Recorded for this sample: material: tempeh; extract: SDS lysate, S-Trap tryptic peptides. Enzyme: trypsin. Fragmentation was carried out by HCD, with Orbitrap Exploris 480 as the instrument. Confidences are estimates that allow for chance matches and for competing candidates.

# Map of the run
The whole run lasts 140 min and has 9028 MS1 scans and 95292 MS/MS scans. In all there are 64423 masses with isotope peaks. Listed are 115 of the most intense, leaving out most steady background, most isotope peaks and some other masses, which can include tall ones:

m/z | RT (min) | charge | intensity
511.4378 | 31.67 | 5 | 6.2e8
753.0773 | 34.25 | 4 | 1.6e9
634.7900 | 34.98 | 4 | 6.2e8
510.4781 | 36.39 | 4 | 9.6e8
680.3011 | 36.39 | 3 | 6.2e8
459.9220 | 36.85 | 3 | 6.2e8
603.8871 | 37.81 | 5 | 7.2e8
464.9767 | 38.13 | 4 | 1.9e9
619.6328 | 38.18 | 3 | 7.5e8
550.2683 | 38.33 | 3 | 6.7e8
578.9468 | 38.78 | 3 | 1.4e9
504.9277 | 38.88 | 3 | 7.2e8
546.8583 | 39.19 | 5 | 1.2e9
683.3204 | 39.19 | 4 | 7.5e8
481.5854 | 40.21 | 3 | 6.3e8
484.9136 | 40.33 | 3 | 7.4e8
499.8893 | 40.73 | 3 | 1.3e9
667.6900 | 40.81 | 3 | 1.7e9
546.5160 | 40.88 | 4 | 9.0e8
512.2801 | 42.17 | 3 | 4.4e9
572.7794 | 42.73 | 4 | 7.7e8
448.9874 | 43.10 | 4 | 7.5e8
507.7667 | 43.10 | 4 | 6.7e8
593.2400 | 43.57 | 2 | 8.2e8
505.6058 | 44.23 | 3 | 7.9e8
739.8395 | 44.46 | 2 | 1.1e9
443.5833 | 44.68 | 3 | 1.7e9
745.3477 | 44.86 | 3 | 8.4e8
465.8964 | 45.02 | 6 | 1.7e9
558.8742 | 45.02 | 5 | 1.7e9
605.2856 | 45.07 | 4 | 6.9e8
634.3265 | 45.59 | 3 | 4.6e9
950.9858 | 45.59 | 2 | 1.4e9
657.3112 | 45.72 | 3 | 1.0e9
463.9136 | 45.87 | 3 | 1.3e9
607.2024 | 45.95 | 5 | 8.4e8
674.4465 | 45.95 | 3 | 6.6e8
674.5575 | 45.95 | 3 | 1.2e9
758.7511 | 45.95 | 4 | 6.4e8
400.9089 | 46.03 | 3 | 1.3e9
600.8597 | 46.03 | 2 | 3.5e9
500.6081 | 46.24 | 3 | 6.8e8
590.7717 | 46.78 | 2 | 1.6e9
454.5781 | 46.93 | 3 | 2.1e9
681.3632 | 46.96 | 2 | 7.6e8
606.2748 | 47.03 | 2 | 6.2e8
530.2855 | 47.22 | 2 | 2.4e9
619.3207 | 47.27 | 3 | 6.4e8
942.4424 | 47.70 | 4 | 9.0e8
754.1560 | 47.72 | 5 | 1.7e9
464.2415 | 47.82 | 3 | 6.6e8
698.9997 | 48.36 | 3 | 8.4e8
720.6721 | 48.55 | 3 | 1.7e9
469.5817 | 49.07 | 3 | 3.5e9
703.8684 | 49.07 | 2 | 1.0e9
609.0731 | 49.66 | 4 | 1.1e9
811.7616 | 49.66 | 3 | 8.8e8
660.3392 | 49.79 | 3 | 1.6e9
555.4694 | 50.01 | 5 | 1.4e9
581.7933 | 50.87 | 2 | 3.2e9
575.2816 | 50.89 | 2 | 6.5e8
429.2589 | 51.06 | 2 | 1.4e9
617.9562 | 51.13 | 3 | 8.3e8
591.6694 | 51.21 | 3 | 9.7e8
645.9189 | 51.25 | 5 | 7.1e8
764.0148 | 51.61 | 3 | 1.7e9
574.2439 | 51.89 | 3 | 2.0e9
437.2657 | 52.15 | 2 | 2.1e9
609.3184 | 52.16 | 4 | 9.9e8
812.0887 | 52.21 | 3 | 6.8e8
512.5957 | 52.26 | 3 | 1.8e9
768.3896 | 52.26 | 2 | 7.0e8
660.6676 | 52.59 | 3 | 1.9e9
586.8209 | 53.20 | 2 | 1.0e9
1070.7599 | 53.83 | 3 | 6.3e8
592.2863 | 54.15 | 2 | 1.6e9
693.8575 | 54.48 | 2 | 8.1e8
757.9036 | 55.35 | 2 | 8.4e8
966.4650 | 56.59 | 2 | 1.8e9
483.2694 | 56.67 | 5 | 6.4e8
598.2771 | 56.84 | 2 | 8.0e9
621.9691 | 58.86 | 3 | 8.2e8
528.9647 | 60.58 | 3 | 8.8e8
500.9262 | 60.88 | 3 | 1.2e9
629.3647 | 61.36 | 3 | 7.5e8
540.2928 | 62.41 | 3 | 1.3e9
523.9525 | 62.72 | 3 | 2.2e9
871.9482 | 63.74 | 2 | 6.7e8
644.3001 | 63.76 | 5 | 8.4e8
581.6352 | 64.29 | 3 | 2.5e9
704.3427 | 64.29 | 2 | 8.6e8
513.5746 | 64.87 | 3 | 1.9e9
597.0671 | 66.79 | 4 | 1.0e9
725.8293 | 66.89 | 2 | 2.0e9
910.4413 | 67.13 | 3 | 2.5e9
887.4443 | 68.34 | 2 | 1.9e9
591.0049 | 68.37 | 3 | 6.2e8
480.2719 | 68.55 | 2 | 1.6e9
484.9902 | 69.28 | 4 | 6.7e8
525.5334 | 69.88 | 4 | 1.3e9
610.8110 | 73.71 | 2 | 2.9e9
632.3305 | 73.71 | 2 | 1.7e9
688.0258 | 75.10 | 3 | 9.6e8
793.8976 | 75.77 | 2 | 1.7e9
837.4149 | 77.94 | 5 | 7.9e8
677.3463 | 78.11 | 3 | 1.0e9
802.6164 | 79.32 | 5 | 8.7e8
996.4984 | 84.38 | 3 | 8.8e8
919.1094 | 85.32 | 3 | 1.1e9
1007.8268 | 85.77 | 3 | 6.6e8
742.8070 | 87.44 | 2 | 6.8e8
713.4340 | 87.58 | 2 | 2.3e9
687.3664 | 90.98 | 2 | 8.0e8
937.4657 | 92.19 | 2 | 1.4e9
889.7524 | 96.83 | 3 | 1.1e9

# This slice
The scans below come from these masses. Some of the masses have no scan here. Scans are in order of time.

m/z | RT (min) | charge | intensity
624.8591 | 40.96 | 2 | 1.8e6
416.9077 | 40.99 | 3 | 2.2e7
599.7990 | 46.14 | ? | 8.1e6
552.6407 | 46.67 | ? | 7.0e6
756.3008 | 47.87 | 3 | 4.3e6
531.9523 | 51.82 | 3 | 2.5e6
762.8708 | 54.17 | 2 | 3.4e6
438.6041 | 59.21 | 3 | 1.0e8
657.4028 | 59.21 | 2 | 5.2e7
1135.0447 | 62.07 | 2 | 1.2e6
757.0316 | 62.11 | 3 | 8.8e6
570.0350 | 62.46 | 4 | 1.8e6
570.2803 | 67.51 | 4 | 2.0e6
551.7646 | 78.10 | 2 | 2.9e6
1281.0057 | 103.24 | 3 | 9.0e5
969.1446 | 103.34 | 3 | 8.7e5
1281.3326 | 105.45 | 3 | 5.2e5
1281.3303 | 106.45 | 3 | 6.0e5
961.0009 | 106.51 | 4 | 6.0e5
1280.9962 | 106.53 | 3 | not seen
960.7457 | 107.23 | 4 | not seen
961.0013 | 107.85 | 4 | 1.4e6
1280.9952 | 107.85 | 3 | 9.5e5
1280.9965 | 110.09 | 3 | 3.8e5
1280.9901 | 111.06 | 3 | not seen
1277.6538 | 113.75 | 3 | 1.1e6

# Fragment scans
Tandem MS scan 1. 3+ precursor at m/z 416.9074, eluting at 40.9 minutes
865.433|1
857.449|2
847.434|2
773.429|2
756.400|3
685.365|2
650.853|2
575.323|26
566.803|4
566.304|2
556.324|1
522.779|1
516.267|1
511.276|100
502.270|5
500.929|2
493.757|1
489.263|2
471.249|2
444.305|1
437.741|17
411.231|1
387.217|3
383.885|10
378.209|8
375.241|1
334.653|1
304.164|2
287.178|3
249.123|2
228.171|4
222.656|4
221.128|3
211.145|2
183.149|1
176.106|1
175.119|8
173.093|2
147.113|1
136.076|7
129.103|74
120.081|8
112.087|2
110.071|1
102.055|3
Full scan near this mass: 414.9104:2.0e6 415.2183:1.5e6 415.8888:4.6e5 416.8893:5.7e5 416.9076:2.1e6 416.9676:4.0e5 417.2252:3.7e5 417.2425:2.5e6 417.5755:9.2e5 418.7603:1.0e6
Fragment assignments: 175.119 = y1 | 444.305 = y3 | 222.656 = y3(2+) | 287.178 = y4(2+) | 773.429 = y6 | 387.217 = y6(2+) | 437.741 = y7(2+) | 511.276 = y8(2+) | 575.323 = y9(2+) | 383.885 = y9(3+) | 228.171 = b2 | 375.241 = b3 | 556.324 = y4-17 | 685.365 = y5-17 | 756.400 = y6-17 | 378.209 = y6-18(2+) | 857.449 = y7-17 | 502.270 = y8-18(2+) | 211.145 = b2-17 | 411.231 = p-17(3+) | 173.093 = internal-TA | 221.128 = internal-FT-28 | 249.123 = internal-FT | 102.055 = imm E | 112.087 = imm R-17 | 120.081 = imm F
Suggested sequence: VKFTAEELRR
P(correct): 99%

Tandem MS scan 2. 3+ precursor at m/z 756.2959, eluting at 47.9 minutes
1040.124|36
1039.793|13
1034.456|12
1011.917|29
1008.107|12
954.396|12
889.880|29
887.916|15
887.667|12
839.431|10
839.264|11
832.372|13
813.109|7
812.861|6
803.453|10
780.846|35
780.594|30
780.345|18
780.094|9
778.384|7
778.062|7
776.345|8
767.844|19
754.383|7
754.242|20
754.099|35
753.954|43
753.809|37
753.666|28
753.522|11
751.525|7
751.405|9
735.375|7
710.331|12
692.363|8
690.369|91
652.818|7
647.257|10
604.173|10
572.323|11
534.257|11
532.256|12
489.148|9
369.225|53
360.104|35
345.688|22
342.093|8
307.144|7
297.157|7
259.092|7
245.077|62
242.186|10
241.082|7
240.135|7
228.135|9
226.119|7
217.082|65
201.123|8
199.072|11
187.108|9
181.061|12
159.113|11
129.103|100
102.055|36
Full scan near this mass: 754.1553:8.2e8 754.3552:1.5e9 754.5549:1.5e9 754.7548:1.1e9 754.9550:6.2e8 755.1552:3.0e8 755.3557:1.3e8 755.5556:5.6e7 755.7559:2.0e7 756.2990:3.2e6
Fragment assignments: 369.225 = y3 | 690.369 = y6 | 345.688 = y6(2+) | 803.453 = y7 | 652.818 = y11(2+) | 710.331 = y12(2+) | 767.844 = y13(2+) | 832.372 = y14(2+) | 889.880 = y15(2+) | 954.396 = y16(2+) | 1011.917 = y17(2+) | 245.077 = b2 | 360.104 = b3 | 489.148 = b4 | 604.173 = b5 | 342.093 = b3-18 | 217.082 = a2 | 102.055 = imm E
Suggested sequence: DEDEDEDDEDEQIPSHPPR
P(correct): 90%

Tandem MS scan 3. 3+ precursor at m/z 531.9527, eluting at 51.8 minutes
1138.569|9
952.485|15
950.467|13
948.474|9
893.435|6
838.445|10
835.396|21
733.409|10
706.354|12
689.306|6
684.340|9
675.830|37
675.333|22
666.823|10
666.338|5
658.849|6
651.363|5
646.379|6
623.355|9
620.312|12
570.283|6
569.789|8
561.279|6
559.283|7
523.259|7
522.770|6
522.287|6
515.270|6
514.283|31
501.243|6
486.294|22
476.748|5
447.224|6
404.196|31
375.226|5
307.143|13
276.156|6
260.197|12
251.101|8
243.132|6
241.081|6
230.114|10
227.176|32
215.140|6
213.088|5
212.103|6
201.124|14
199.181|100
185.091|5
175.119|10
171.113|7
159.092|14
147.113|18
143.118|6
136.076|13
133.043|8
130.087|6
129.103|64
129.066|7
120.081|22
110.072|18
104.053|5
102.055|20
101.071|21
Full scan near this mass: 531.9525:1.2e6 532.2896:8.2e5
Fragment assignments: 147.113 = y1 | 260.197 = y2 | 486.294 = y4 | 623.355 = y5 | 838.445 = y7 | 952.485 = y8 | 476.748 = y8(2+) | 1138.569 = y9 | 569.789 = y9(2+) | 620.312 = y10(2+) | 684.340 = y11(2+) | 227.176 = b2 | 129.103 = y1-18 | 130.087 = y1-17 | 733.409 = y6-18 | 561.279 = y9-17(2+) | 675.333 = y11-18(2+) | 675.830 = y11-17(2+) | 199.181 = a2 | 212.103 = internal-QT-18 | 215.140 = internal-EL-28 | 230.114 = internal-QT | 243.132 = internal-EL | 101.071 = imm Q | 102.055 = imm E | 110.072 = imm H | 159.092 = imm W
Suggested sequence: LIQTWNSQHPELK
P(correct): 99%

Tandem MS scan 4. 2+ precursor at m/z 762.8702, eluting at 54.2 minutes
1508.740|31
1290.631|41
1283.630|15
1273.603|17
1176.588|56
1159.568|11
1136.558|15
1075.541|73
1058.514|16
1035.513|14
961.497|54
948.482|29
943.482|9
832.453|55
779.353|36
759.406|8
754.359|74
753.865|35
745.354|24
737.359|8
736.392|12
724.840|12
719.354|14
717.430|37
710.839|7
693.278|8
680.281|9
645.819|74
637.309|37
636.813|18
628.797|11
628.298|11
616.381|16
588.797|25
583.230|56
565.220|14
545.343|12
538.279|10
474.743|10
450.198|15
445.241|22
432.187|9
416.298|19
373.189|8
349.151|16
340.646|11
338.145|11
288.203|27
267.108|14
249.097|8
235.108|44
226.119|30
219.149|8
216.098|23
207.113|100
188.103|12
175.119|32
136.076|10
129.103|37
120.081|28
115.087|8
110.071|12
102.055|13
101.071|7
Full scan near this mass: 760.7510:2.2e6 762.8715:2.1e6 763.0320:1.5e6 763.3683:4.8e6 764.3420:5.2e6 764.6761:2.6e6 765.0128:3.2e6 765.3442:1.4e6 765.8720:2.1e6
Fragment assignments: 175.119 = y1 | 288.203 = y2 | 416.298 = y3 | 545.343 = y4 | 616.381 = y5 | 717.430 = y6 | 832.453 = y7 | 961.497 = y8 | 1075.541 = y9 | 538.279 = y9(2+) | 1176.588 = y10 | 588.797 = y10(2+) | 1290.631 = y11 | 645.819 = y11(2+) | 719.354 = y12(2+) | 235.108 = b2 | 349.151 = b3 | 450.198 = b4 | 693.278 = b6 | 943.482 = y8-18 | 1058.514 = y9-17 | 1159.568 = y10-17 | 1273.603 = y11-17 | 636.813 = y11-18(2+) | 637.309 = y11-17(2+) | 710.839 = y12-17(2+) | 432.187 = b4-18 | 207.113 = a2 | 753.865 = p-18(2+) | 754.359 = p-17(2+) | 188.103 = internal-NT-28 | 216.098 = internal-NT | 102.055 = imm E | 120.081 = imm F
Suggested sequence: SFNTNEDTAEKLR
P(correct): 99%

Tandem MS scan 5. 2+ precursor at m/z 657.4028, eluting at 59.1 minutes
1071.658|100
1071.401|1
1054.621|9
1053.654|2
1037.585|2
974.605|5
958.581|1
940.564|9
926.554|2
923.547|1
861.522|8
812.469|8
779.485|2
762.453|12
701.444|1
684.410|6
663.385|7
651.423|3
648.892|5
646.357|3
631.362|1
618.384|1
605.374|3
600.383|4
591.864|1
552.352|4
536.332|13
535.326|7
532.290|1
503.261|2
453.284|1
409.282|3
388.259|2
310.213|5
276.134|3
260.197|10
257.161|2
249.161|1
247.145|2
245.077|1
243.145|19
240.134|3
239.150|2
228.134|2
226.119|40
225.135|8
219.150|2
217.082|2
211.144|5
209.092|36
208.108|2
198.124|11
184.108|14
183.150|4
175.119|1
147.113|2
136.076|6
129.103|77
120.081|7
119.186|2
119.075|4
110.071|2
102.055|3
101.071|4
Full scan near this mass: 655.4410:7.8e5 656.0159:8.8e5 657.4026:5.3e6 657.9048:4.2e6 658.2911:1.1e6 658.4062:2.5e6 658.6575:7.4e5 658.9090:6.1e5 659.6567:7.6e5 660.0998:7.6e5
Fragment assignments: 260.197 = y2 | 388.259 = y3 | 535.326 = y4 | 663.385 = y5 | 762.453 = y6 | 861.522 = y7 | 974.605 = y8 | 1071.658 = y9 | 536.332 = y9(2+) | 600.383 = y10(2+) | 243.145 = b2 | 453.284 = b4 | 552.352 = b5 | 651.423 = b6 | 779.485 = b7 | 926.554 = b8 | 1054.621 = b9 | 591.864 = b10(2+) | 646.357 = y5-17 | 225.135 = b2-18 | 226.119 = b2-17 | 1037.585 = b9-17 | 648.892 = p-17(2+) | 183.150 = internal-PL-28 | 211.144 = internal-PL | 228.134 = internal-VQ | 257.161 = internal-QK | 276.134 = internal-QF | 310.213 = internal-PLV | 409.282 = internal-PLVV | 503.261 = internal-VQFQ | 532.290 = internal-QFQK | 684.410 = internal-PLVVQF | 101.071 = imm Q | 120.081 = imm F
Suggested sequence: NKPLVVQFQKL
P(correct): 99%

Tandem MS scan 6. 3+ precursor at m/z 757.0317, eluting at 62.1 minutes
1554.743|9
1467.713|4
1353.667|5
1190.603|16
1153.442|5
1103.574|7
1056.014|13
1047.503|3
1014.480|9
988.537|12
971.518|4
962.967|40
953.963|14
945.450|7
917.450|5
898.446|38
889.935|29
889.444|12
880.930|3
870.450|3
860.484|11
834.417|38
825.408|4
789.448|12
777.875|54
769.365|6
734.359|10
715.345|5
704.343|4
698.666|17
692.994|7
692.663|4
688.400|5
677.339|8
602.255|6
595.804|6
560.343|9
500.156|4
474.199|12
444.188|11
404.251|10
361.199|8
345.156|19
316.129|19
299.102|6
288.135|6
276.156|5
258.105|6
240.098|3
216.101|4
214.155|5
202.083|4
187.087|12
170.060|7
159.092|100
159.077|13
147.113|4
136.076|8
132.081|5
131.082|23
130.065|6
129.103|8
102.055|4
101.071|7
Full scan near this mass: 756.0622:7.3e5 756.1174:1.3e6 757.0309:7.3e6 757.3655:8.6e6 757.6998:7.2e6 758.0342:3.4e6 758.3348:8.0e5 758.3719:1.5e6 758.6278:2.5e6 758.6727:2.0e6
Fragment assignments: 147.113 = y1 | 276.156 = y2 | 404.251 = y3 | 560.343 = y5 | 688.400 = y6 | 789.448 = y7 | 860.484 = y8 | 988.537 = y9 | 1103.574 = y10 | 1190.603 = y11 | 595.804 = y11(2+) | 1353.667 = y12 | 677.339 = y12(2+) | 1467.713 = y13 | 734.359 = y13(2+) | 1554.743 = y14 | 777.875 = y14(2+) | 834.417 = y15(2+) | 898.446 = y16(2+) | 962.967 = y17(2+) | 1056.014 = y18(2+) | 704.343 = y18(3+) | 159.077 = b2 | 345.156 = b3 | 474.199 = b4 | 602.255 = b5 | 715.345 = b6 | 129.103 = y1-18 | 971.518 = y9-17 | 769.365 = y14-17(2+) | 825.408 = y15-18(2+) | 889.444 = y16-18(2+) | 889.935 = y16-17(2+) | 953.963 = y17-18(2+) | 1047.503 = y18-17(2+) | 131.082 = a2 | 202.083 = internal-SN | 288.135 = internal-WE-28 | 316.129 = internal-WE | 444.188 = internal-WEQ | 101.071 = imm Q | 102.055 = imm E | 136.076 = imm Y | 159.092 = imm W
Suggested sequence: SAWEQISNYSDQATQGVKEK
P(correct): 99%

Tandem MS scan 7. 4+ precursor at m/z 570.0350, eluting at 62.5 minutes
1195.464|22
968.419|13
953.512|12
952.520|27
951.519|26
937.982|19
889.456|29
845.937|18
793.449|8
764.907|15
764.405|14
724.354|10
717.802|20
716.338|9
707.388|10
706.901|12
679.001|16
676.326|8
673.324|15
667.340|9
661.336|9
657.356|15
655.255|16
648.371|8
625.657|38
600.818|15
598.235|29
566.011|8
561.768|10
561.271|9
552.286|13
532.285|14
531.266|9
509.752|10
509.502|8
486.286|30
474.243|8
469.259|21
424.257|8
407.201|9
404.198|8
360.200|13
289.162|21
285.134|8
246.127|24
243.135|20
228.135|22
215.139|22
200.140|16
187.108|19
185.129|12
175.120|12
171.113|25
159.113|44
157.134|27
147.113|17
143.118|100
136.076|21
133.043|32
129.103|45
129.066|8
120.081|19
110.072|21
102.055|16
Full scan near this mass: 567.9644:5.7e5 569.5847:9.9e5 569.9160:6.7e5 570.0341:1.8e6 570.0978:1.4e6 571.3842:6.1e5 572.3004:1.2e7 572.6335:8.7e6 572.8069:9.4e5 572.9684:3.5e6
Fragment assignments: 175.120 = y1 | 532.285 = y9(2+) | 600.818 = y10(2+) | 657.356 = y11(2+) | 706.901 = y12(2+) | 764.405 = y13(2+) | 845.937 = y14(2+) | 889.456 = y15(2+) | 937.982 = y16(2+) | 625.657 = y16(3+) | 679.001 = y17(3+) | 509.502 = y17(4+) | 243.135 = b2 | 360.200 = y5-17(2+) | 474.243 = y8-17(2+) | 215.139 = a2 | 102.055 = imm E | 110.072 = imm H | 133.043 = imm C(cam) | 136.076 = imm Y | 509.752 = y17(4+) isotope | 764.907 = y13(2+) isotope
Suggested sequence: IEC(cam)PSYDVIHVGNGYEIRR
P(correct): 99%

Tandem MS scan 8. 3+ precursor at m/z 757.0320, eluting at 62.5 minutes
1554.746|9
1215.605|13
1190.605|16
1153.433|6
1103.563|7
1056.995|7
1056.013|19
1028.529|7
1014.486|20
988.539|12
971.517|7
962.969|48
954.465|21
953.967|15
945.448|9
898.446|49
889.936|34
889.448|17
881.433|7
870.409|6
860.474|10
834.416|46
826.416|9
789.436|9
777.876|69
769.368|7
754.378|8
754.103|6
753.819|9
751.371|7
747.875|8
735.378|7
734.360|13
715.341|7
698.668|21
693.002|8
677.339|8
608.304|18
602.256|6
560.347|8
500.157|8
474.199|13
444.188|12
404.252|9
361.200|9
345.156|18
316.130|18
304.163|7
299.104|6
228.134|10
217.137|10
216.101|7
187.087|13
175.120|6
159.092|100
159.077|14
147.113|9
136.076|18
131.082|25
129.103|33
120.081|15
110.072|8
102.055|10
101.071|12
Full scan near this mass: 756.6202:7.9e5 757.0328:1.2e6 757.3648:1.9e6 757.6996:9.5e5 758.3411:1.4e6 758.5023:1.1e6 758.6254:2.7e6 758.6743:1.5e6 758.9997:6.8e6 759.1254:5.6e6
Same precursor as scan 6 and at about the same time. The peaks in common include scan 6's y12(2+), y13(2+), y14, y14(2+), y15(2+), y16(2+), y17(2+) and y18(2+).
Fragment assignments: 147.113 = y1 | 404.252 = y3 | 560.347 = y5 | 988.539 = y9 | 1103.563 = y10 | 1190.605 = y11 | 677.339 = y12(2+) | 734.360 = y13(2+) | 1554.746 = y14 | 777.876 = y14(2+) | 834.416 = y15(2+) | 898.446 = y16(2+) | 962.969 = y17(2+) | 1056.013 = y18(2+) | 159.077 = b2 | 345.156 = b3 | 474.199 = b4 | 602.256 = b5 | 715.341 = b6 | 129.103 = y1-18 | 971.517 = y9-17 | 769.368 = y14-17(2+) | 889.448 = y16-18(2+) | 889.936 = y16-17(2+) | 953.967 = y17-18(2+) | 954.465 = y17-17(2+) | 131.082 = a2 | 316.130 = internal-WE | 444.188 = internal-WEQ | 101.071 = imm Q | 102.055 = imm E | 136.076 = imm Y | 159.092 = imm W
Suggested sequence: SAWEQISNYSDQATQGVKEK
P(correct): 99%

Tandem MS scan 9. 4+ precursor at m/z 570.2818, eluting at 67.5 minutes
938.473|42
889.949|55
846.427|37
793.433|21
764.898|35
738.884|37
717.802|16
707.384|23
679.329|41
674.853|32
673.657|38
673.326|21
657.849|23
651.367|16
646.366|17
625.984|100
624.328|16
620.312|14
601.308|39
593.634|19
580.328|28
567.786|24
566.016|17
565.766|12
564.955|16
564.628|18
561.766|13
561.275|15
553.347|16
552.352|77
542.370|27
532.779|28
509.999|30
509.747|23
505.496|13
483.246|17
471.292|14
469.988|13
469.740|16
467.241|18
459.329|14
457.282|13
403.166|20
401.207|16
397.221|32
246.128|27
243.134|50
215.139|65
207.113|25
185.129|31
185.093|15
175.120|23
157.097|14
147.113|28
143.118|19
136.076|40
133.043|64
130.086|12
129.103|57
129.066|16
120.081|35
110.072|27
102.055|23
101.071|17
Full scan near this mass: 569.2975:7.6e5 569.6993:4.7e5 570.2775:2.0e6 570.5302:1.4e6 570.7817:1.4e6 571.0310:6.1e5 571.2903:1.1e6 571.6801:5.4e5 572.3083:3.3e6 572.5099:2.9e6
Compared with scan 7, the neutral mass is about 0.99 Da heavier. Recurring here: that scan's b2 and y1. Moved by the same mass, divided by the ion's charge: that scan's y9(2+) to 532.779, y10(2+) to 601.308, y11(2+) to 657.849, y12(2+) to 707.384, y13(2+) to 764.898.
Fragment assignments: 175.120 = y1 | 793.433 = y6 | 397.221 = y6(2+) | 483.246 = y8(2+) | 532.779 = y9(2+) | 601.308 = y10(2+) | 401.207 = y10(3+) | 657.849 = y11(2+) | 707.384 = y12(2+) | 764.898 = y13(2+) | 846.427 = y14(2+) | 564.628 = y14(3+) | 889.949 = y15(2+) | 593.634 = y15(3+) | 938.473 = y16(2+) | 625.984 = y16(3+) | 469.740 = y16(4+) | 679.329 = y17(3+) | 509.747 = y17(4+) | 243.134 = b2 | 403.166 = b3 | 215.139 = a2 | 129.103 = internal-VG-28 | 157.097 = internal-VG | 185.093 = internal-PS | 102.055 = imm E | 110.072 = imm H | 133.043 = imm C(cam) | 136.076 = imm Y | 469.988 = y16(4+) isotope | 509.999 = y17(4+) isotope
Suggested sequence: IEC(cam)PSYDVIHVGN(deam)GYEIRR
P(correct): 98%

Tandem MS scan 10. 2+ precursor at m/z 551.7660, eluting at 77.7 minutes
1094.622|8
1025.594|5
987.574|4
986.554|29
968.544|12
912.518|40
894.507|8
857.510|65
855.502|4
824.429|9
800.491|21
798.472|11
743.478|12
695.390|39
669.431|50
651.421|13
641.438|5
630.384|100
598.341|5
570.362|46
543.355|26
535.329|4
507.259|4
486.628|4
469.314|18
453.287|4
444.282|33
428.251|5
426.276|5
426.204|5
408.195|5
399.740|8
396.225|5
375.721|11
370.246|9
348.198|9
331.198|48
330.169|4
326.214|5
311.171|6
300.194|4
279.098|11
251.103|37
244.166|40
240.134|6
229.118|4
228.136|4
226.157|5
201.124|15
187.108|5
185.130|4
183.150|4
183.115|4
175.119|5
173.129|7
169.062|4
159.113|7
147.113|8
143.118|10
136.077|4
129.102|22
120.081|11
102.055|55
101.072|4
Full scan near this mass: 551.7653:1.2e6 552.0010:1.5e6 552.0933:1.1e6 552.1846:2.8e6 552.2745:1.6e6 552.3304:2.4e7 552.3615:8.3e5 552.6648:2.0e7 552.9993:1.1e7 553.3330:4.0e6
Fragment assignments: 175.119 = y1 | 598.341 = y4 | 695.390 = y5 | 348.198 = y5(2+) | 824.429 = y6 | 279.098 = b2 | 251.103 = a2 | 102.055 = imm E | 120.081 = imm F | 136.077 = imm Y
Suggested sequence: DYEPFYLR
P(correct): 55%
Not ruled out: something unlisted [45%]

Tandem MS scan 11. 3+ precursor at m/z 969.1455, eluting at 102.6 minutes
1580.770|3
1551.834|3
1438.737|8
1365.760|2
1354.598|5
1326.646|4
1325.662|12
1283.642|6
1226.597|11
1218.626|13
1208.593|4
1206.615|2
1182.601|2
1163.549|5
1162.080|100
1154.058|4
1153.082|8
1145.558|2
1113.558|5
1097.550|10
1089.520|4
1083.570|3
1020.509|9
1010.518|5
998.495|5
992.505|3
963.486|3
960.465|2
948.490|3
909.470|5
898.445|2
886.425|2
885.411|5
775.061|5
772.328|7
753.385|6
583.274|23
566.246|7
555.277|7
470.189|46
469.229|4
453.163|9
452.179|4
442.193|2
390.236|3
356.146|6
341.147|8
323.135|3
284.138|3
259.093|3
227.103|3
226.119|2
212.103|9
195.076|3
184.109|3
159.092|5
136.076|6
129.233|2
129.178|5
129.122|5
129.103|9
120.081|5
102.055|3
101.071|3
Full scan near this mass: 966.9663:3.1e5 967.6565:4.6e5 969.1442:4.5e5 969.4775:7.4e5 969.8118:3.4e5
Fragment assignments: 390.236 = y3 | 753.385 = y6 | 909.470 = y8 | 1010.518 = y9 | 1097.550 = y10 | 1226.597 = y11 | 1325.662 = y12 | 1438.737 = y13 | 1551.834 = y14 | 948.490 = y18(2+) | 1020.509 = y20(2+) | 1113.558 = y21(2+) | 1162.080 = y22(2+) | 1218.626 = y23(2+) | 212.103 = b2 | 341.147 = b3 | 470.189 = b4 | 583.274 = b5 | 1354.598 = b13 | 1580.770 = b15 | 129.103 = y1-18 | 992.505 = y9-18 | 1208.593 = y11-18 | 1153.082 = y22-18(2+) | 195.076 = b2-17 | 323.135 = b3-18 | 452.179 = b4-18 | 453.163 = b4-17 | 566.246 = b5-17 | 184.109 = a2 | 442.193 = a4 | 555.277 = a5 | 227.103 = internal-PE | 259.093 = internal-EE | 284.138 = internal-PW | 356.146 = internal-PEE | 469.229 = internal-PEEI | 102.055 = imm E | 120.081 = imm F | 159.092 = imm W
Suggested sequence: NPEEIPWGSTGADIIVESTGVFTDKDK
P(correct): 99%

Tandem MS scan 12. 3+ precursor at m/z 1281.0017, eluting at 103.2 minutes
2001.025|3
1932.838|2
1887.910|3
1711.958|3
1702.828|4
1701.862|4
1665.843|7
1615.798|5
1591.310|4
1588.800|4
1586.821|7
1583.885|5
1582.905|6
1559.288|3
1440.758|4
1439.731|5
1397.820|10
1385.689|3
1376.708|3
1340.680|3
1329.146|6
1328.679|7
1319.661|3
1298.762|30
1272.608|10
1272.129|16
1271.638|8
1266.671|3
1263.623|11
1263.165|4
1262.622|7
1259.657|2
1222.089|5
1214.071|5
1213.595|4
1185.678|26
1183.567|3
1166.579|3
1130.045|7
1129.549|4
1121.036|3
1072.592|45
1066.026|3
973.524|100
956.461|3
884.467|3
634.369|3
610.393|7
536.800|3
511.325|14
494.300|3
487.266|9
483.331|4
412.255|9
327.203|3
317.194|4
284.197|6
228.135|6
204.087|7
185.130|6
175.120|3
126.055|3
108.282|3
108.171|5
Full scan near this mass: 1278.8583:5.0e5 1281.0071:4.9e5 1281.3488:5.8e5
Fragment assignments: 175.120 = y1 | 317.194 = y3 | 634.369 = y6 | 973.524 = y9 | 487.266 = y9(2+) | 1072.592 = y10 | 536.800 = y10(2+) | 1185.678 = y11 | 1298.762 = y12 | 1397.820 = y13 | 1582.905 = y15 | 1711.958 = y16 | 1615.798 = y29(2+) | 185.130 = b2 | 284.197 = b3 | 412.255 = b4 | 511.325 = b5 | 610.393 = b6 | 884.467 = b8 | 1340.680 = b12 | 1586.821 = b14 | 1887.910 = b17 | 1129.549 = b20(2+) | 1222.089 = b22(2+) | 494.300 = b5-17 | 1121.036 = b20-17(2+) | 1262.622 = b23-18(2+) | 1319.661 = b24-17(2+) | 483.331 = a5 | 228.135 = internal-VQ | 327.203 = internal-VQV | 1130.045 = b20(2+) isotope
Suggested sequence: ALVQVVNC(cam)NGERVFDGELQEGQVLIVPQNFAVAAR with an M+1 precursor
P(correct): 85%
Not ruled out: ALVQVVNC(cam)NGERVFDGELQ(deam)EGQVLIVPQNFAVAAR [15%]
Either deamidation, or the instrument picked a heavier isotope.

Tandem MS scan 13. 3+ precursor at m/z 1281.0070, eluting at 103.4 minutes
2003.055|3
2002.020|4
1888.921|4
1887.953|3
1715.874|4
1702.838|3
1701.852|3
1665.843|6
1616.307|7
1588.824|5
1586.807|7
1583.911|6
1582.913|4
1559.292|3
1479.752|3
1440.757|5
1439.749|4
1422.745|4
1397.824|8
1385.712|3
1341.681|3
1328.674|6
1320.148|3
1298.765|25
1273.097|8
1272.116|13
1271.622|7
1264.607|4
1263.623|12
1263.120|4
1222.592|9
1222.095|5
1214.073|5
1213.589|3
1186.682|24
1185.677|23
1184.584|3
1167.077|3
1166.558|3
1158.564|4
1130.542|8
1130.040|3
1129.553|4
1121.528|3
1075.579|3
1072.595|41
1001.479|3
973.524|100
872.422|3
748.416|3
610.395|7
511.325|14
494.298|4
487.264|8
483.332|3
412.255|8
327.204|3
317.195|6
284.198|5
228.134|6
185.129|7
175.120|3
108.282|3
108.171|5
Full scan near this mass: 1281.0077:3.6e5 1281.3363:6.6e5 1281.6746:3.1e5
Fragment assignments: 175.120 = y1 | 317.195 = y3 | 748.416 = y7 | 973.524 = y9 | 487.264 = y9(2+) | 1072.595 = y10 | 1185.677 = y11 | 1298.765 = y12 | 1397.824 = y13 | 1582.913 = y15 | 1559.292 = y28(2+) | 1616.307 = y29(2+) | 1665.843 = y30(2+) | 185.129 = b2 | 284.198 = b3 | 412.255 = b4 | 511.325 = b5 | 610.395 = b6 | 1184.584 = b11 | 1439.749 = b13 | 1586.807 = b14 | 1701.852 = b15 | 1130.040 = b20(2+) | 1158.564 = b21(2+) | 1222.592 = b22(2+) | 1272.116 = b23(2+) | 1328.674 = b24(2+) | 494.298 = b5-17 | 1166.558 = b11-18 | 1121.528 = b20-17(2+) | 1213.589 = b22-18(2+) | 1214.073 = b22-17(2+) | 1263.120 = b23-18(2+) | 1263.623 = b23-17(2+) | 1320.148 = b24-17(2+) | 483.332 = a5 | 228.134 = internal-VQ | 327.204 = internal-VQV | 1130.542 = b20(2+) isotope | 1186.682 = y11 isotope | 1440.757 = b13 isotope | 1583.911 = y15 isotope
Suggested sequence: ALVQVVNC(cam)NGERVFDGELQ(deam)EGQVLIVPQNFAVAAR
P(correct): 35%
Not ruled out: ALVQVVNC(cam)N(deam)GERVFDGELQEGQVLIVPQNFAVAAR [35%]; ALVQVVNC(cam)NGERVFDGELQEGQ(deam)VLIVPQNFAVAAR [10%]; something unlisted [20%]
The doubt is over which residue is modified.

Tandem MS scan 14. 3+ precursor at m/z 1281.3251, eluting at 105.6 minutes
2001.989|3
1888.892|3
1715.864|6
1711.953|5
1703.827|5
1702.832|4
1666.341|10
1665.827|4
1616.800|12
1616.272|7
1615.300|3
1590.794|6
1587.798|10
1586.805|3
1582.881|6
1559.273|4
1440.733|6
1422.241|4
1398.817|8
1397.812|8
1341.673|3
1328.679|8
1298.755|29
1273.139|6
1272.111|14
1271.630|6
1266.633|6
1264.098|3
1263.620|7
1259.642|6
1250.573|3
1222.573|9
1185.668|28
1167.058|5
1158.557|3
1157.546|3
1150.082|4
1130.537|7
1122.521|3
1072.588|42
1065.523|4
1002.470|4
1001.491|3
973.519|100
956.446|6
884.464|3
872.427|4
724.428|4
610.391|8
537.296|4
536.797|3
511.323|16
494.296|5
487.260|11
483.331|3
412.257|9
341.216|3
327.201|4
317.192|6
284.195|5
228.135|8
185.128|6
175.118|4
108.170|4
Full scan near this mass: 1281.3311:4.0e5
Fragment assignments: 175.118 = y1 | 317.192 = y3 | 973.519 = y9 | 487.260 = y9(2+) | 1072.588 = y10 | 536.797 = y10(2+) | 1185.668 = y11 | 1298.755 = y12 | 1397.812 = y13 | 1582.881 = y15 | 1711.953 = y16 | 1559.273 = y28(2+) | 1616.272 = y29(2+) | 1665.827 = y30(2+) | 185.128 = b2 | 284.195 = b3 | 412.257 = b4 | 511.323 = b5 | 610.391 = b6 | 724.428 = b7 | 884.464 = b8 | 1341.673 = b12 | 1440.733 = b13 | 1587.798 = b14 | 1702.832 = b15 | 1888.892 = b17 | 2001.989 = b18 | 1001.491 = b18(2+) | 1065.523 = b19(2+) | 1158.557 = b21(2+) | 1222.573 = b22(2+) | 1272.111 = b23(2+) | 1328.679 = b24(2+) | 494.296 = b5-17 | 1263.620 = b23-17(2+) | 483.331 = a5 | 228.135 = internal-VQ | 327.201 = internal-VQV | 341.216 = internal-LVQ | 537.296 = y10(2+) isotope | 1398.817 = y13 isotope | 1666.341 = y30(2+) isotope | 1703.827 = b15 isotope
Suggested sequence: ALVQVVNC(cam)N(deam)GERVFDGELQEGQVLIVPQNFAVAAR with an M+1 precursor
P(correct): 85%
Not ruled out: something unlisted [15%]

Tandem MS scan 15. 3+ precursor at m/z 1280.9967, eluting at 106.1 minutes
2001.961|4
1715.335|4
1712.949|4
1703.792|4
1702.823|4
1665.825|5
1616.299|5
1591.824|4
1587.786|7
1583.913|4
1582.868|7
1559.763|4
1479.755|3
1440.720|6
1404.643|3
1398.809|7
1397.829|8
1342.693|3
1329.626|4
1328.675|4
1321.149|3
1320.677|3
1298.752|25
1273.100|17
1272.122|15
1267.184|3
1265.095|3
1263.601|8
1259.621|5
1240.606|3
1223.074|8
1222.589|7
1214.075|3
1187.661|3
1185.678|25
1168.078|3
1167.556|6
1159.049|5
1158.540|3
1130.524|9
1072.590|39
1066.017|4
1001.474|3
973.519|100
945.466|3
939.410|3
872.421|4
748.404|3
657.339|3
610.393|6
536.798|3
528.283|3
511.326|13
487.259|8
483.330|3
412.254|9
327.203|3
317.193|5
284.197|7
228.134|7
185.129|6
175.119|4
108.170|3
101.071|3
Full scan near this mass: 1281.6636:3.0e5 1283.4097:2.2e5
Fragment assignments: 175.119 = y1 | 317.193 = y3 | 748.404 = y7 | 973.519 = y9 | 487.259 = y9(2+) | 1072.590 = y10 | 536.798 = y10(2+) | 1185.678 = y11 | 1298.752 = y12 | 1397.829 = y13 | 1616.299 = y29(2+) | 1665.825 = y30(2+) | 1715.335 = y31(2+) | 185.129 = b2 | 284.197 = b3 | 412.254 = b4 | 511.326 = b5 | 610.393 = b6 | 1440.720 = b13 | 1587.786 = b14 | 1702.823 = b15 | 2001.961 = b18 | 1001.474 = b18(2+) | 1158.540 = b21(2+) | 1222.589 = b22(2+) | 1272.122 = b23(2+) | 1328.675 = b24(2+) | 528.283 = y10-17(2+) | 1167.556 = b11-18 | 1214.075 = b22-17(2+) | 1263.601 = b23-17(2+) | 483.330 = a5 | 228.134 = internal-VQ | 327.203 = internal-VQV | 657.339 = internal-PQNFAV | 101.071 = imm Q | 1159.049 = b21(2+) isotope
Suggested sequence: ALVQVVNC(cam)N(deam)GERVFDGELQEGQVLIVPQNFAVAAR
P(correct): 80%
Not ruled out: ALVQVVN(deam)C(cam)NGERVFDGELQEGQVLIVPQNFAVAAR [15%]
The doubt is over which residue is modified.

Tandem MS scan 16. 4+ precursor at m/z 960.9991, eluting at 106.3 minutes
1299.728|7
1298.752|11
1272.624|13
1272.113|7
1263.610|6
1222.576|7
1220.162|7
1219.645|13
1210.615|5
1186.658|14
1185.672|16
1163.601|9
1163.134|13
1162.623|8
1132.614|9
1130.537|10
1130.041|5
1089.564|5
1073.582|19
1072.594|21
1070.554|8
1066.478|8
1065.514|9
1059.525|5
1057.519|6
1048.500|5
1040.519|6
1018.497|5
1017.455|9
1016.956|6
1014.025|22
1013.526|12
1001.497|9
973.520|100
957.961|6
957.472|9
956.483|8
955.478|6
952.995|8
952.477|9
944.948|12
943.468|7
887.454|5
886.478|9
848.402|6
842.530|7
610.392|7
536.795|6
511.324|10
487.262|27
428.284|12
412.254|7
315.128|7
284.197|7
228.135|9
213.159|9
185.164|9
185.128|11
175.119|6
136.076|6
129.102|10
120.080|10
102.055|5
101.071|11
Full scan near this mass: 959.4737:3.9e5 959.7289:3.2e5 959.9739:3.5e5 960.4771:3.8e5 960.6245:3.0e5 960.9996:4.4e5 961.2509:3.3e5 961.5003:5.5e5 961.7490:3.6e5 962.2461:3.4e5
Fragment assignments: 175.119 = y1 | 973.520 = y9 | 487.262 = y9(2+) | 1072.594 = y10 | 536.795 = y10(2+) | 1185.672 = y11 | 1298.752 = y12 | 185.128 = b2 | 284.197 = b3 | 412.254 = b4 | 511.324 = b5 | 610.392 = b6 | 944.948 = b17(2+) | 1001.497 = b18(2+) | 1065.514 = b19(2+) | 1130.041 = b20(2+) | 1222.576 = b22(2+) | 1272.113 = b23(2+) | 1263.610 = b23-17(2+) | 956.483 = p-18(4+) | 185.164 = internal-LV-28 | 213.159 = internal-LV | 228.135 = internal-VQ | 315.128 = internal-QEG | 101.071 = imm Q | 102.055 = imm E | 120.080 = imm F | 1130.537 = b20(2+) isotope | 1272.624 = b23(2+) isotope
Suggested sequence: ALVQVVNC(cam)N(deam)GERVFDGELQEGQVLIVPQNFAVAAR
P(correct): 70%
Not ruled out: ALVQVVN(deam)C(cam)NGERVFDGELQEGQVLIVPQNFAVAAR [15%]; something unlisted [15%]
The doubt is over which residue is modified.

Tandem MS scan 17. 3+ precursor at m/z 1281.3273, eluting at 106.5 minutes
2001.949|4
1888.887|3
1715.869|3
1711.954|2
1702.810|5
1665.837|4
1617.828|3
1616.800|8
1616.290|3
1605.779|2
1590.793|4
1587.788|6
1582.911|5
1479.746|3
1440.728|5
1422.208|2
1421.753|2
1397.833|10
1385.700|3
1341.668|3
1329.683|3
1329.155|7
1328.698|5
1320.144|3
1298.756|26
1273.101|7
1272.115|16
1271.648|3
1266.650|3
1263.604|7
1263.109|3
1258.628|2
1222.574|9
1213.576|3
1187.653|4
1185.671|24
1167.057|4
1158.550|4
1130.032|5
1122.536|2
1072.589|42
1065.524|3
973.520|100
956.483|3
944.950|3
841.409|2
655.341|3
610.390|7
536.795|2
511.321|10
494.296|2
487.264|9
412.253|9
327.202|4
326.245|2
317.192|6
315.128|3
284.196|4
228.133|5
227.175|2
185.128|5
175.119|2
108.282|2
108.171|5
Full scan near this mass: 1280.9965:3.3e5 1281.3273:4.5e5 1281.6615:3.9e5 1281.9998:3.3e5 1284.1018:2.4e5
Fragment assignments: 175.119 = y1 | 317.192 = y3 | 973.520 = y9 | 487.264 = y9(2+) | 1072.589 = y10 | 536.795 = y10(2+) | 1185.671 = y11 | 1298.756 = y12 | 1397.833 = y13 | 1582.911 = y15 | 1711.954 = y16 | 1328.698 = y24(2+) | 1421.753 = y26(2+) | 1616.290 = y29(2+) | 1665.837 = y30(2+) | 185.128 = b2 | 284.196 = b3 | 412.253 = b4 | 511.321 = b5 | 610.390 = b6 | 1341.668 = b12 | 1440.728 = b13 | 1587.788 = b14 | 1702.810 = b15 | 1888.887 = b17 | 944.950 = b17(2+) | 2001.949 = b18 | 1065.524 = b19(2+) | 1130.032 = b20(2+) | 1158.550 = b21(2+) | 1222.574 = b22(2+) | 1272.115 = b23(2+) | 956.483 = y9-17 | 494.296 = b5-17 | 1213.576 = b22-18(2+) | 1263.109 = b23-18(2+) | 1263.604 = b23-17(2+) | 1320.144 = b24-17(2+) | 227.175 = internal-LI | 228.133 = internal-VQ | 315.128 = internal-QEG | 326.245 = internal-VLI | 327.202 = internal-VQV | 1616.800 = y29(2+) isotope
Suggested sequence: ALVQVVNC(cam)N(deam)GERVFDGELQEGQVLIVPQNFAVAAR with an M+1 precursor
P(correct): 90%

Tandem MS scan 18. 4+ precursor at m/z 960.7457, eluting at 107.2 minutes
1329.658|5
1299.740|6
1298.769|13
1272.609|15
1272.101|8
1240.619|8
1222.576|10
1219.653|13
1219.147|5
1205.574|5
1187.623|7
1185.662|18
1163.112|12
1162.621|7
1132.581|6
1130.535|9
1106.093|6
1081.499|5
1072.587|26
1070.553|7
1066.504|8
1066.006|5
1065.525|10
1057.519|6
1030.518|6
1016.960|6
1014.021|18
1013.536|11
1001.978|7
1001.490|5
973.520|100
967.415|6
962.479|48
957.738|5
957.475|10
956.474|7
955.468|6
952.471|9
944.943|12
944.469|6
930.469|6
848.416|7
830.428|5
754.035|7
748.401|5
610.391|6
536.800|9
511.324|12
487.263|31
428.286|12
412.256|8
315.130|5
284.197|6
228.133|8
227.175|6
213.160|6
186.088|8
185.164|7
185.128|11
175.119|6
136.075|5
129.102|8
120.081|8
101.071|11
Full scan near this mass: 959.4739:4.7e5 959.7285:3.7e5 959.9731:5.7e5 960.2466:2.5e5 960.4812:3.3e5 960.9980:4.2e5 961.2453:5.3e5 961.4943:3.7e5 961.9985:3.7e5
Fragment assignments: 175.119 = y1 | 748.401 = y7 | 973.520 = y9 | 487.263 = y9(2+) | 1072.587 = y10 | 536.800 = y10(2+) | 1185.662 = y11 | 1298.769 = y12 | 185.128 = b2 | 284.197 = b3 | 412.256 = b4 | 511.324 = b5 | 610.391 = b6 | 315.130 = internal-QEG | 101.071 = imm Q | 120.081 = imm F
Suggested sequence: ALVQVVNC(cam)NGERVFDGELQEGQVLIVPQNFAVAAR
P(correct): 90%

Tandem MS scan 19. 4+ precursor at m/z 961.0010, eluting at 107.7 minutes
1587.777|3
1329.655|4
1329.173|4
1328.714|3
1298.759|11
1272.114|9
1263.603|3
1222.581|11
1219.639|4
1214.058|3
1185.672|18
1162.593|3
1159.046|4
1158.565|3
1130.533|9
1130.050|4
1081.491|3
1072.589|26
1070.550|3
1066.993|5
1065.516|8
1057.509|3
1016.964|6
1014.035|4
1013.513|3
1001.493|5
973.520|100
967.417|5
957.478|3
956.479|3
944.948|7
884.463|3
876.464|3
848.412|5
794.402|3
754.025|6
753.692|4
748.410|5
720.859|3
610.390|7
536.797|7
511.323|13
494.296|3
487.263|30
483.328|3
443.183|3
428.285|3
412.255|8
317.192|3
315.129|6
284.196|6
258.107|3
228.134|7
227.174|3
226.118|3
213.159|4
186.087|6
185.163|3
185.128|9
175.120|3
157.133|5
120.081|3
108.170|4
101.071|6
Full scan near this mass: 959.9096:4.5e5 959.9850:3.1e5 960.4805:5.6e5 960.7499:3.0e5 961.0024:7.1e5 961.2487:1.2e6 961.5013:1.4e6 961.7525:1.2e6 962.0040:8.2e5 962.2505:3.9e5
Against scan 18, the neutral mass is about 1.02 Da heavier. Recurring here: that scan's y1, y7, y9, y9(2+), y10, y10(2+), y11 and y12.
Fragment assignments: 175.120 = y1 | 317.192 = y3 | 748.410 = y7 | 876.464 = y8 | 973.520 = y9 | 487.263 = y9(2+) | 1072.589 = y10 | 536.797 = y10(2+) | 1185.672 = y11 | 1298.759 = y12 | 1328.714 = y24(2+) | 1219.639 = y33(3+) | 185.128 = b2 | 284.196 = b3 | 412.255 = b4 | 511.323 = b5 | 610.390 = b6 | 884.463 = b8 | 720.859 = b13(2+) | 1587.777 = b14 | 794.402 = b14(2+) | 944.948 = b17(2+) | 1001.493 = b18(2+) | 1065.516 = b19(2+) | 1130.050 = b20(2+) | 1158.565 = b21(2+) | 1222.581 = b22(2+) | 1272.114 = b23(2+) | 494.296 = b5-17 | 1214.058 = b22-17(2+) | 1263.603 = b23-17(2+) | 157.133 = a2 | 483.328 = a5 | 956.479 = p-18(4+) | 185.163 = internal-LV-28 | 186.087 = internal-GQ | 213.159 = internal-LV | 226.118 = internal-PQ | 227.174 = internal-LI | 228.134 = internal-VQ | 258.107 = internal-QE | 315.129 = internal-QEG | 101.071 = imm Q | 120.081 = imm F
Suggested sequence: ALVQVVNC(cam)N(deam)GERVFDGELQEGQVLIVPQNFAVAAR
P(correct): 90%

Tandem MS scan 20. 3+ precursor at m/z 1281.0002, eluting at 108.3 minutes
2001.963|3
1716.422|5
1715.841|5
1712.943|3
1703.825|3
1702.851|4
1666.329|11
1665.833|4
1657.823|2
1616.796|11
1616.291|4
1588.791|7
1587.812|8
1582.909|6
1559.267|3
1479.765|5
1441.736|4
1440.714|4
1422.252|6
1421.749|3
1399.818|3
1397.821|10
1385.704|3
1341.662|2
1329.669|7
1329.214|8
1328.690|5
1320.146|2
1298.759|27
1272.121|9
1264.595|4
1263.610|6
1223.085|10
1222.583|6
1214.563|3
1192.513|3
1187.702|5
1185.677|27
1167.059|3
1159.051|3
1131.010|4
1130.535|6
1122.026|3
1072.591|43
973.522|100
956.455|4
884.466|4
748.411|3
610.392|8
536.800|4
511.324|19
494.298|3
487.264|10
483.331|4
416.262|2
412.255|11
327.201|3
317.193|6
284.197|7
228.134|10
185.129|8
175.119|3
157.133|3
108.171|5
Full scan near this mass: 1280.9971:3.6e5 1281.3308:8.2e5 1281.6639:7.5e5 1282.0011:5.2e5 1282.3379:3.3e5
The same neutral mass as scan 19, at another charge. The peaks in common include scan 19's y3, y7, y9, y9(2+), y10, y10(2+), y11 and y12.
Fragment assignments: 175.119 = y1 | 317.193 = y3 | 416.262 = y4 | 748.411 = y7 | 973.522 = y9 | 487.264 = y9(2+) | 1072.591 = y10 | 536.800 = y10(2+) | 1185.677 = y11 | 1298.759 = y12 | 1397.821 = y13 | 1582.909 = y15 | 1421.749 = y26(2+) | 1559.267 = y28(2+) | 1616.291 = y29(2+) | 1665.833 = y30(2+) | 185.129 = b2 | 284.197 = b3 | 412.255 = b4 | 511.324 = b5 | 610.392 = b6 | 884.466 = b8 | 1341.662 = b12 | 1440.714 = b13 | 1587.812 = b14 | 2001.963 = b18 | 1222.583 = b22(2+) | 1272.121 = b23(2+) | 494.298 = b5-17 | 1263.610 = b23-17(2+) | 1320.146 = b24-17(2+) | 157.133 = a2 | 483.331 = a5 | 228.134 = internal-VQ | 327.201 = internal-VQV | 1223.085 = b22(2+) isotope | 1422.252 = y26(2+) isotope | 1616.796 = y29(2+) isotope | 1666.329 = y30(2+) isotope
Suggested sequence: ALVQVVNC(cam)N(deam)GERVFDGELQEGQVLIVPQNFAVAAR
P(correct): 95%

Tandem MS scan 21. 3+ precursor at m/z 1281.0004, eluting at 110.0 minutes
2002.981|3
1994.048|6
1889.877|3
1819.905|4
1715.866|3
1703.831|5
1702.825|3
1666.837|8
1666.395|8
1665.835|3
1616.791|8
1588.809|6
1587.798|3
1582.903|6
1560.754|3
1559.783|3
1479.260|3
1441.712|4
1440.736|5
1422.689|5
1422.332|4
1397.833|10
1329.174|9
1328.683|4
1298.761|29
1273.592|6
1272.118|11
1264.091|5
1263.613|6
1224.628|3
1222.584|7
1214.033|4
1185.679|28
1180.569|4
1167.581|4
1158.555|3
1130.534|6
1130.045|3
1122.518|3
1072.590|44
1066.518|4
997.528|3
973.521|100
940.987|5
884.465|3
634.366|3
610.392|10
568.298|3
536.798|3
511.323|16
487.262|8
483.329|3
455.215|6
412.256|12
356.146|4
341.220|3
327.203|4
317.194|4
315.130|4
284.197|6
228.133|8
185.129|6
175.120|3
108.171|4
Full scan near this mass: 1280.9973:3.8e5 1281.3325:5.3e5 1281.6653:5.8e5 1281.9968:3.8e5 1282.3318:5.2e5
Same precursor as scan 20, but 2 min later. Recurring here: scan 20's y9(2+), y10, y10(2+), y11, y12, y13, y15 and y30(2+).
Fragment assignments: 175.120 = y1 | 317.194 = y3 | 634.366 = y6 | 973.521 = y9 | 487.262 = y9(2+) | 1072.590 = y10 | 536.798 = y10(2+) | 1185.679 = y11 | 1298.761 = y12 | 1397.833 = y13 | 1582.903 = y15 | 1479.260 = y27(2+) | 1665.835 = y30(2+) | 185.129 = b2 | 284.197 = b3 | 412.256 = b4 | 511.323 = b5 | 610.392 = b6 | 884.465 = b8 | 1440.736 = b13 | 1587.798 = b14 | 1702.825 = b15 | 1130.045 = b20(2+) | 1158.555 = b21(2+) | 1222.584 = b22(2+) | 1272.118 = b23(2+) | 1819.905 = y33-18(2+) | 1263.613 = b23-17(2+) | 483.329 = a5 | 228.133 = internal-VQ | 315.130 = internal-QEG | 327.203 = internal-VQV | 341.220 = internal-LVQ | 1703.831 = b15 isotope
Suggested sequence: ALVQVVNC(cam)N(deam)GERVFDGELQEGQVLIVPQNFAVAAR
P(correct): 90%

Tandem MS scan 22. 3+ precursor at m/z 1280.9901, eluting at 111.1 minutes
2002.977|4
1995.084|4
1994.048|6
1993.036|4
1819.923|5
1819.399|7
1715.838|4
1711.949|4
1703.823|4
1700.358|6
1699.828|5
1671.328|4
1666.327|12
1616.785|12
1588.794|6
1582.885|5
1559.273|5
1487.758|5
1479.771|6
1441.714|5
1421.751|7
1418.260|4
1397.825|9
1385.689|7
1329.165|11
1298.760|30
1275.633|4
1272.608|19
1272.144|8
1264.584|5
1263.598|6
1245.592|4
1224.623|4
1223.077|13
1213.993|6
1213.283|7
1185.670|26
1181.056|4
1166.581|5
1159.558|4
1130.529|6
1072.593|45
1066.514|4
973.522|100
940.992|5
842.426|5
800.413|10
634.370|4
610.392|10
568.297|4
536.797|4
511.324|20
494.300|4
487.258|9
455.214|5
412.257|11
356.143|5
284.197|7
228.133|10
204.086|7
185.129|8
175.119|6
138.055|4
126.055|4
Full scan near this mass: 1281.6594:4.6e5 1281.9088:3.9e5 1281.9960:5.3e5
Same neutral mass as scan 19, at another charge, but 3 min later. Shared peaks include that scan's b6, y1, y9, y9(2+), y10, y10(2+), y11 and y12.
Fragment assignments: 175.119 = y1 | 634.370 = y6 | 973.522 = y9 | 487.258 = y9(2+) | 1072.593 = y10 | 536.797 = y10(2+) | 1185.670 = y11 | 1298.760 = y12 | 1397.825 = y13 | 1711.949 = y16 | 1421.751 = y26(2+) | 1559.273 = y28(2+) | 185.129 = b2 | 284.197 = b3 | 412.257 = b4 | 511.324 = b5 | 610.392 = b6 | 1819.923 = y33-18(2+) | 494.300 = b5-17 | 1263.598 = b23-17(2+) | 228.133 = internal-VQ
Suggested sequence: ALVQVVNC(cam)N(deam)GERVFDGELQEGQVLIVPQNFAVAAR
P(correct): 85%
Not ruled out: something unlisted [15%]

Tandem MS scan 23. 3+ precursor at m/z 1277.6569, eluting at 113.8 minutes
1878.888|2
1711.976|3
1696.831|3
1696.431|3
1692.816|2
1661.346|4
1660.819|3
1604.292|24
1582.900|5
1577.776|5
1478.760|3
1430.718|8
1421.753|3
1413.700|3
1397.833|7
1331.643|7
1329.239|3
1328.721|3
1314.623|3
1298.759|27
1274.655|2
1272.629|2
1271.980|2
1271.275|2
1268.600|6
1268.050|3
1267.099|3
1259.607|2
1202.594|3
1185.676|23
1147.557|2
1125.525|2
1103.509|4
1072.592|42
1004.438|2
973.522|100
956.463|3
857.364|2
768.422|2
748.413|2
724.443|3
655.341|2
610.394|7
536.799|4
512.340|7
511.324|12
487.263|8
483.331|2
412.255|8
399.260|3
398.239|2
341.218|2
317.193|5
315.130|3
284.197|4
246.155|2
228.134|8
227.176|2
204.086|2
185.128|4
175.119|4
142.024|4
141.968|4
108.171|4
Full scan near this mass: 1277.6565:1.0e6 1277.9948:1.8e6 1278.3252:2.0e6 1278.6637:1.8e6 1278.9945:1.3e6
Relative to scan 18, this peptide measures about 9.00 Da lighter. The peaks in common include scan 18's y1, y7, y9, y9(2+), y10, y10(2+), y11 and y12.
Fragment assignments: 175.119 = y1 | 246.155 = y2 | 317.193 = y3 | 748.413 = y7 | 973.522 = y9 | 487.263 = y9(2+) | 1072.592 = y10 | 536.799 = y10(2+) | 1185.676 = y11 | 1298.759 = y12 | 1397.833 = y13 | 1582.900 = y15 | 1711.976 = y16 | 1328.721 = y24(2+) | 1421.753 = y26(2+) | 1478.760 = y27(2+) | 1660.819 = y30(2+) | 185.128 = b2 | 284.197 = b3 | 412.255 = b4 | 511.324 = b5 | 610.394 = b6 | 724.443 = b7 | 1331.643 = b12 | 1430.718 = b13 | 1577.776 = b14 | 1692.816 = b15 | 1878.888 = b17 | 1267.099 = b23(2+) | 1314.623 = b12-17 | 1413.700 = b13-17 | 483.331 = a5 | 1271.980 = p-17(3+) | 227.176 = internal-LI | 228.134 = internal-VQ | 315.130 = internal-QEG | 341.218 = internal-LVQ | 398.239 = internal-GQVL
Suggested sequence: ALVQVVNC(triox)NGERVFDGELQEGQVLIVPQNFAVAAR
P(correct): 90%

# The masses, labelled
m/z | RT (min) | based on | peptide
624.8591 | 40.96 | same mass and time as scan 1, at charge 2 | VKFTAEELRR
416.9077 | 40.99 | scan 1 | VKFTAEELRR
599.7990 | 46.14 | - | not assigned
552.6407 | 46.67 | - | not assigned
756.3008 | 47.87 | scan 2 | DEDEDEDDEDEQIPSHPPR
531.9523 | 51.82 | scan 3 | LIQTWNSQHPELK
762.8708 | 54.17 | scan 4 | SFNTNEDTAEKLR
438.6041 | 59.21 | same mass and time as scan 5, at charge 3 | NKPLVVQFQKL
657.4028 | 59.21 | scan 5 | NKPLVVQFQKL
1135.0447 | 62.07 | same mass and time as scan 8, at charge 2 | SAWEQISNYSDQATQGVKEK
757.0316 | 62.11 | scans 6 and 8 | SAWEQISNYSDQATQGVKEK
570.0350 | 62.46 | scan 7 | IEC(cam)PSYDVIHVGNGYEIRR
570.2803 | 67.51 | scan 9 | IEC(cam)PSYDVIHVGN(deam)GYEIRR
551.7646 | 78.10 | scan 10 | DYEPFYLR (uncertain)
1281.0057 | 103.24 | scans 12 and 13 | ALVQVVNC(cam)NGERVFDGELQEGQVLIVPQNFAVAAR with an M+1 precursor
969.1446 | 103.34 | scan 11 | NPEEIPWGSTGADIIVESTGVFTDKDK
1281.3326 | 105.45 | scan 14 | ALVQVVNC(cam)N(deam)GERVFDGELQEGQVLIVPQNFAVAAR with an M+1 precursor
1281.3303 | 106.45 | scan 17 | ALVQVVNC(cam)N(deam)GERVFDGELQEGQVLIVPQNFAVAAR with an M+1 precursor
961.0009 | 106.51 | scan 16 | ALVQVVNC(cam)N(deam)GERVFDGELQEGQVLIVPQNFAVAAR (site uncertain)
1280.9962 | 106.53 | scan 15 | ALVQVVNC(cam)N(deam)GERVFDGELQEGQVLIVPQNFAVAAR (site uncertain)
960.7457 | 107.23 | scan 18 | ALVQVVNC(cam)NGERVFDGELQEGQVLIVPQNFAVAAR
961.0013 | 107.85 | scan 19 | ALVQVVNC(cam)N(deam)GERVFDGELQEGQVLIVPQNFAVAAR
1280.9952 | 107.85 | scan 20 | ALVQVVNC(cam)N(deam)GERVFDGELQEGQVLIVPQNFAVAAR
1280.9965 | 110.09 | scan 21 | ALVQVVNC(cam)N(deam)GERVFDGELQEGQVLIVPQNFAVAAR
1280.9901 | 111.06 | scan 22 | ALVQVVNC(cam)N(deam)GERVFDGELQEGQVLIVPQNFAVAAR
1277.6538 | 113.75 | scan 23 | ALVQVVNC(triox)NGERVFDGELQEGQVLIVPQNFAVAAR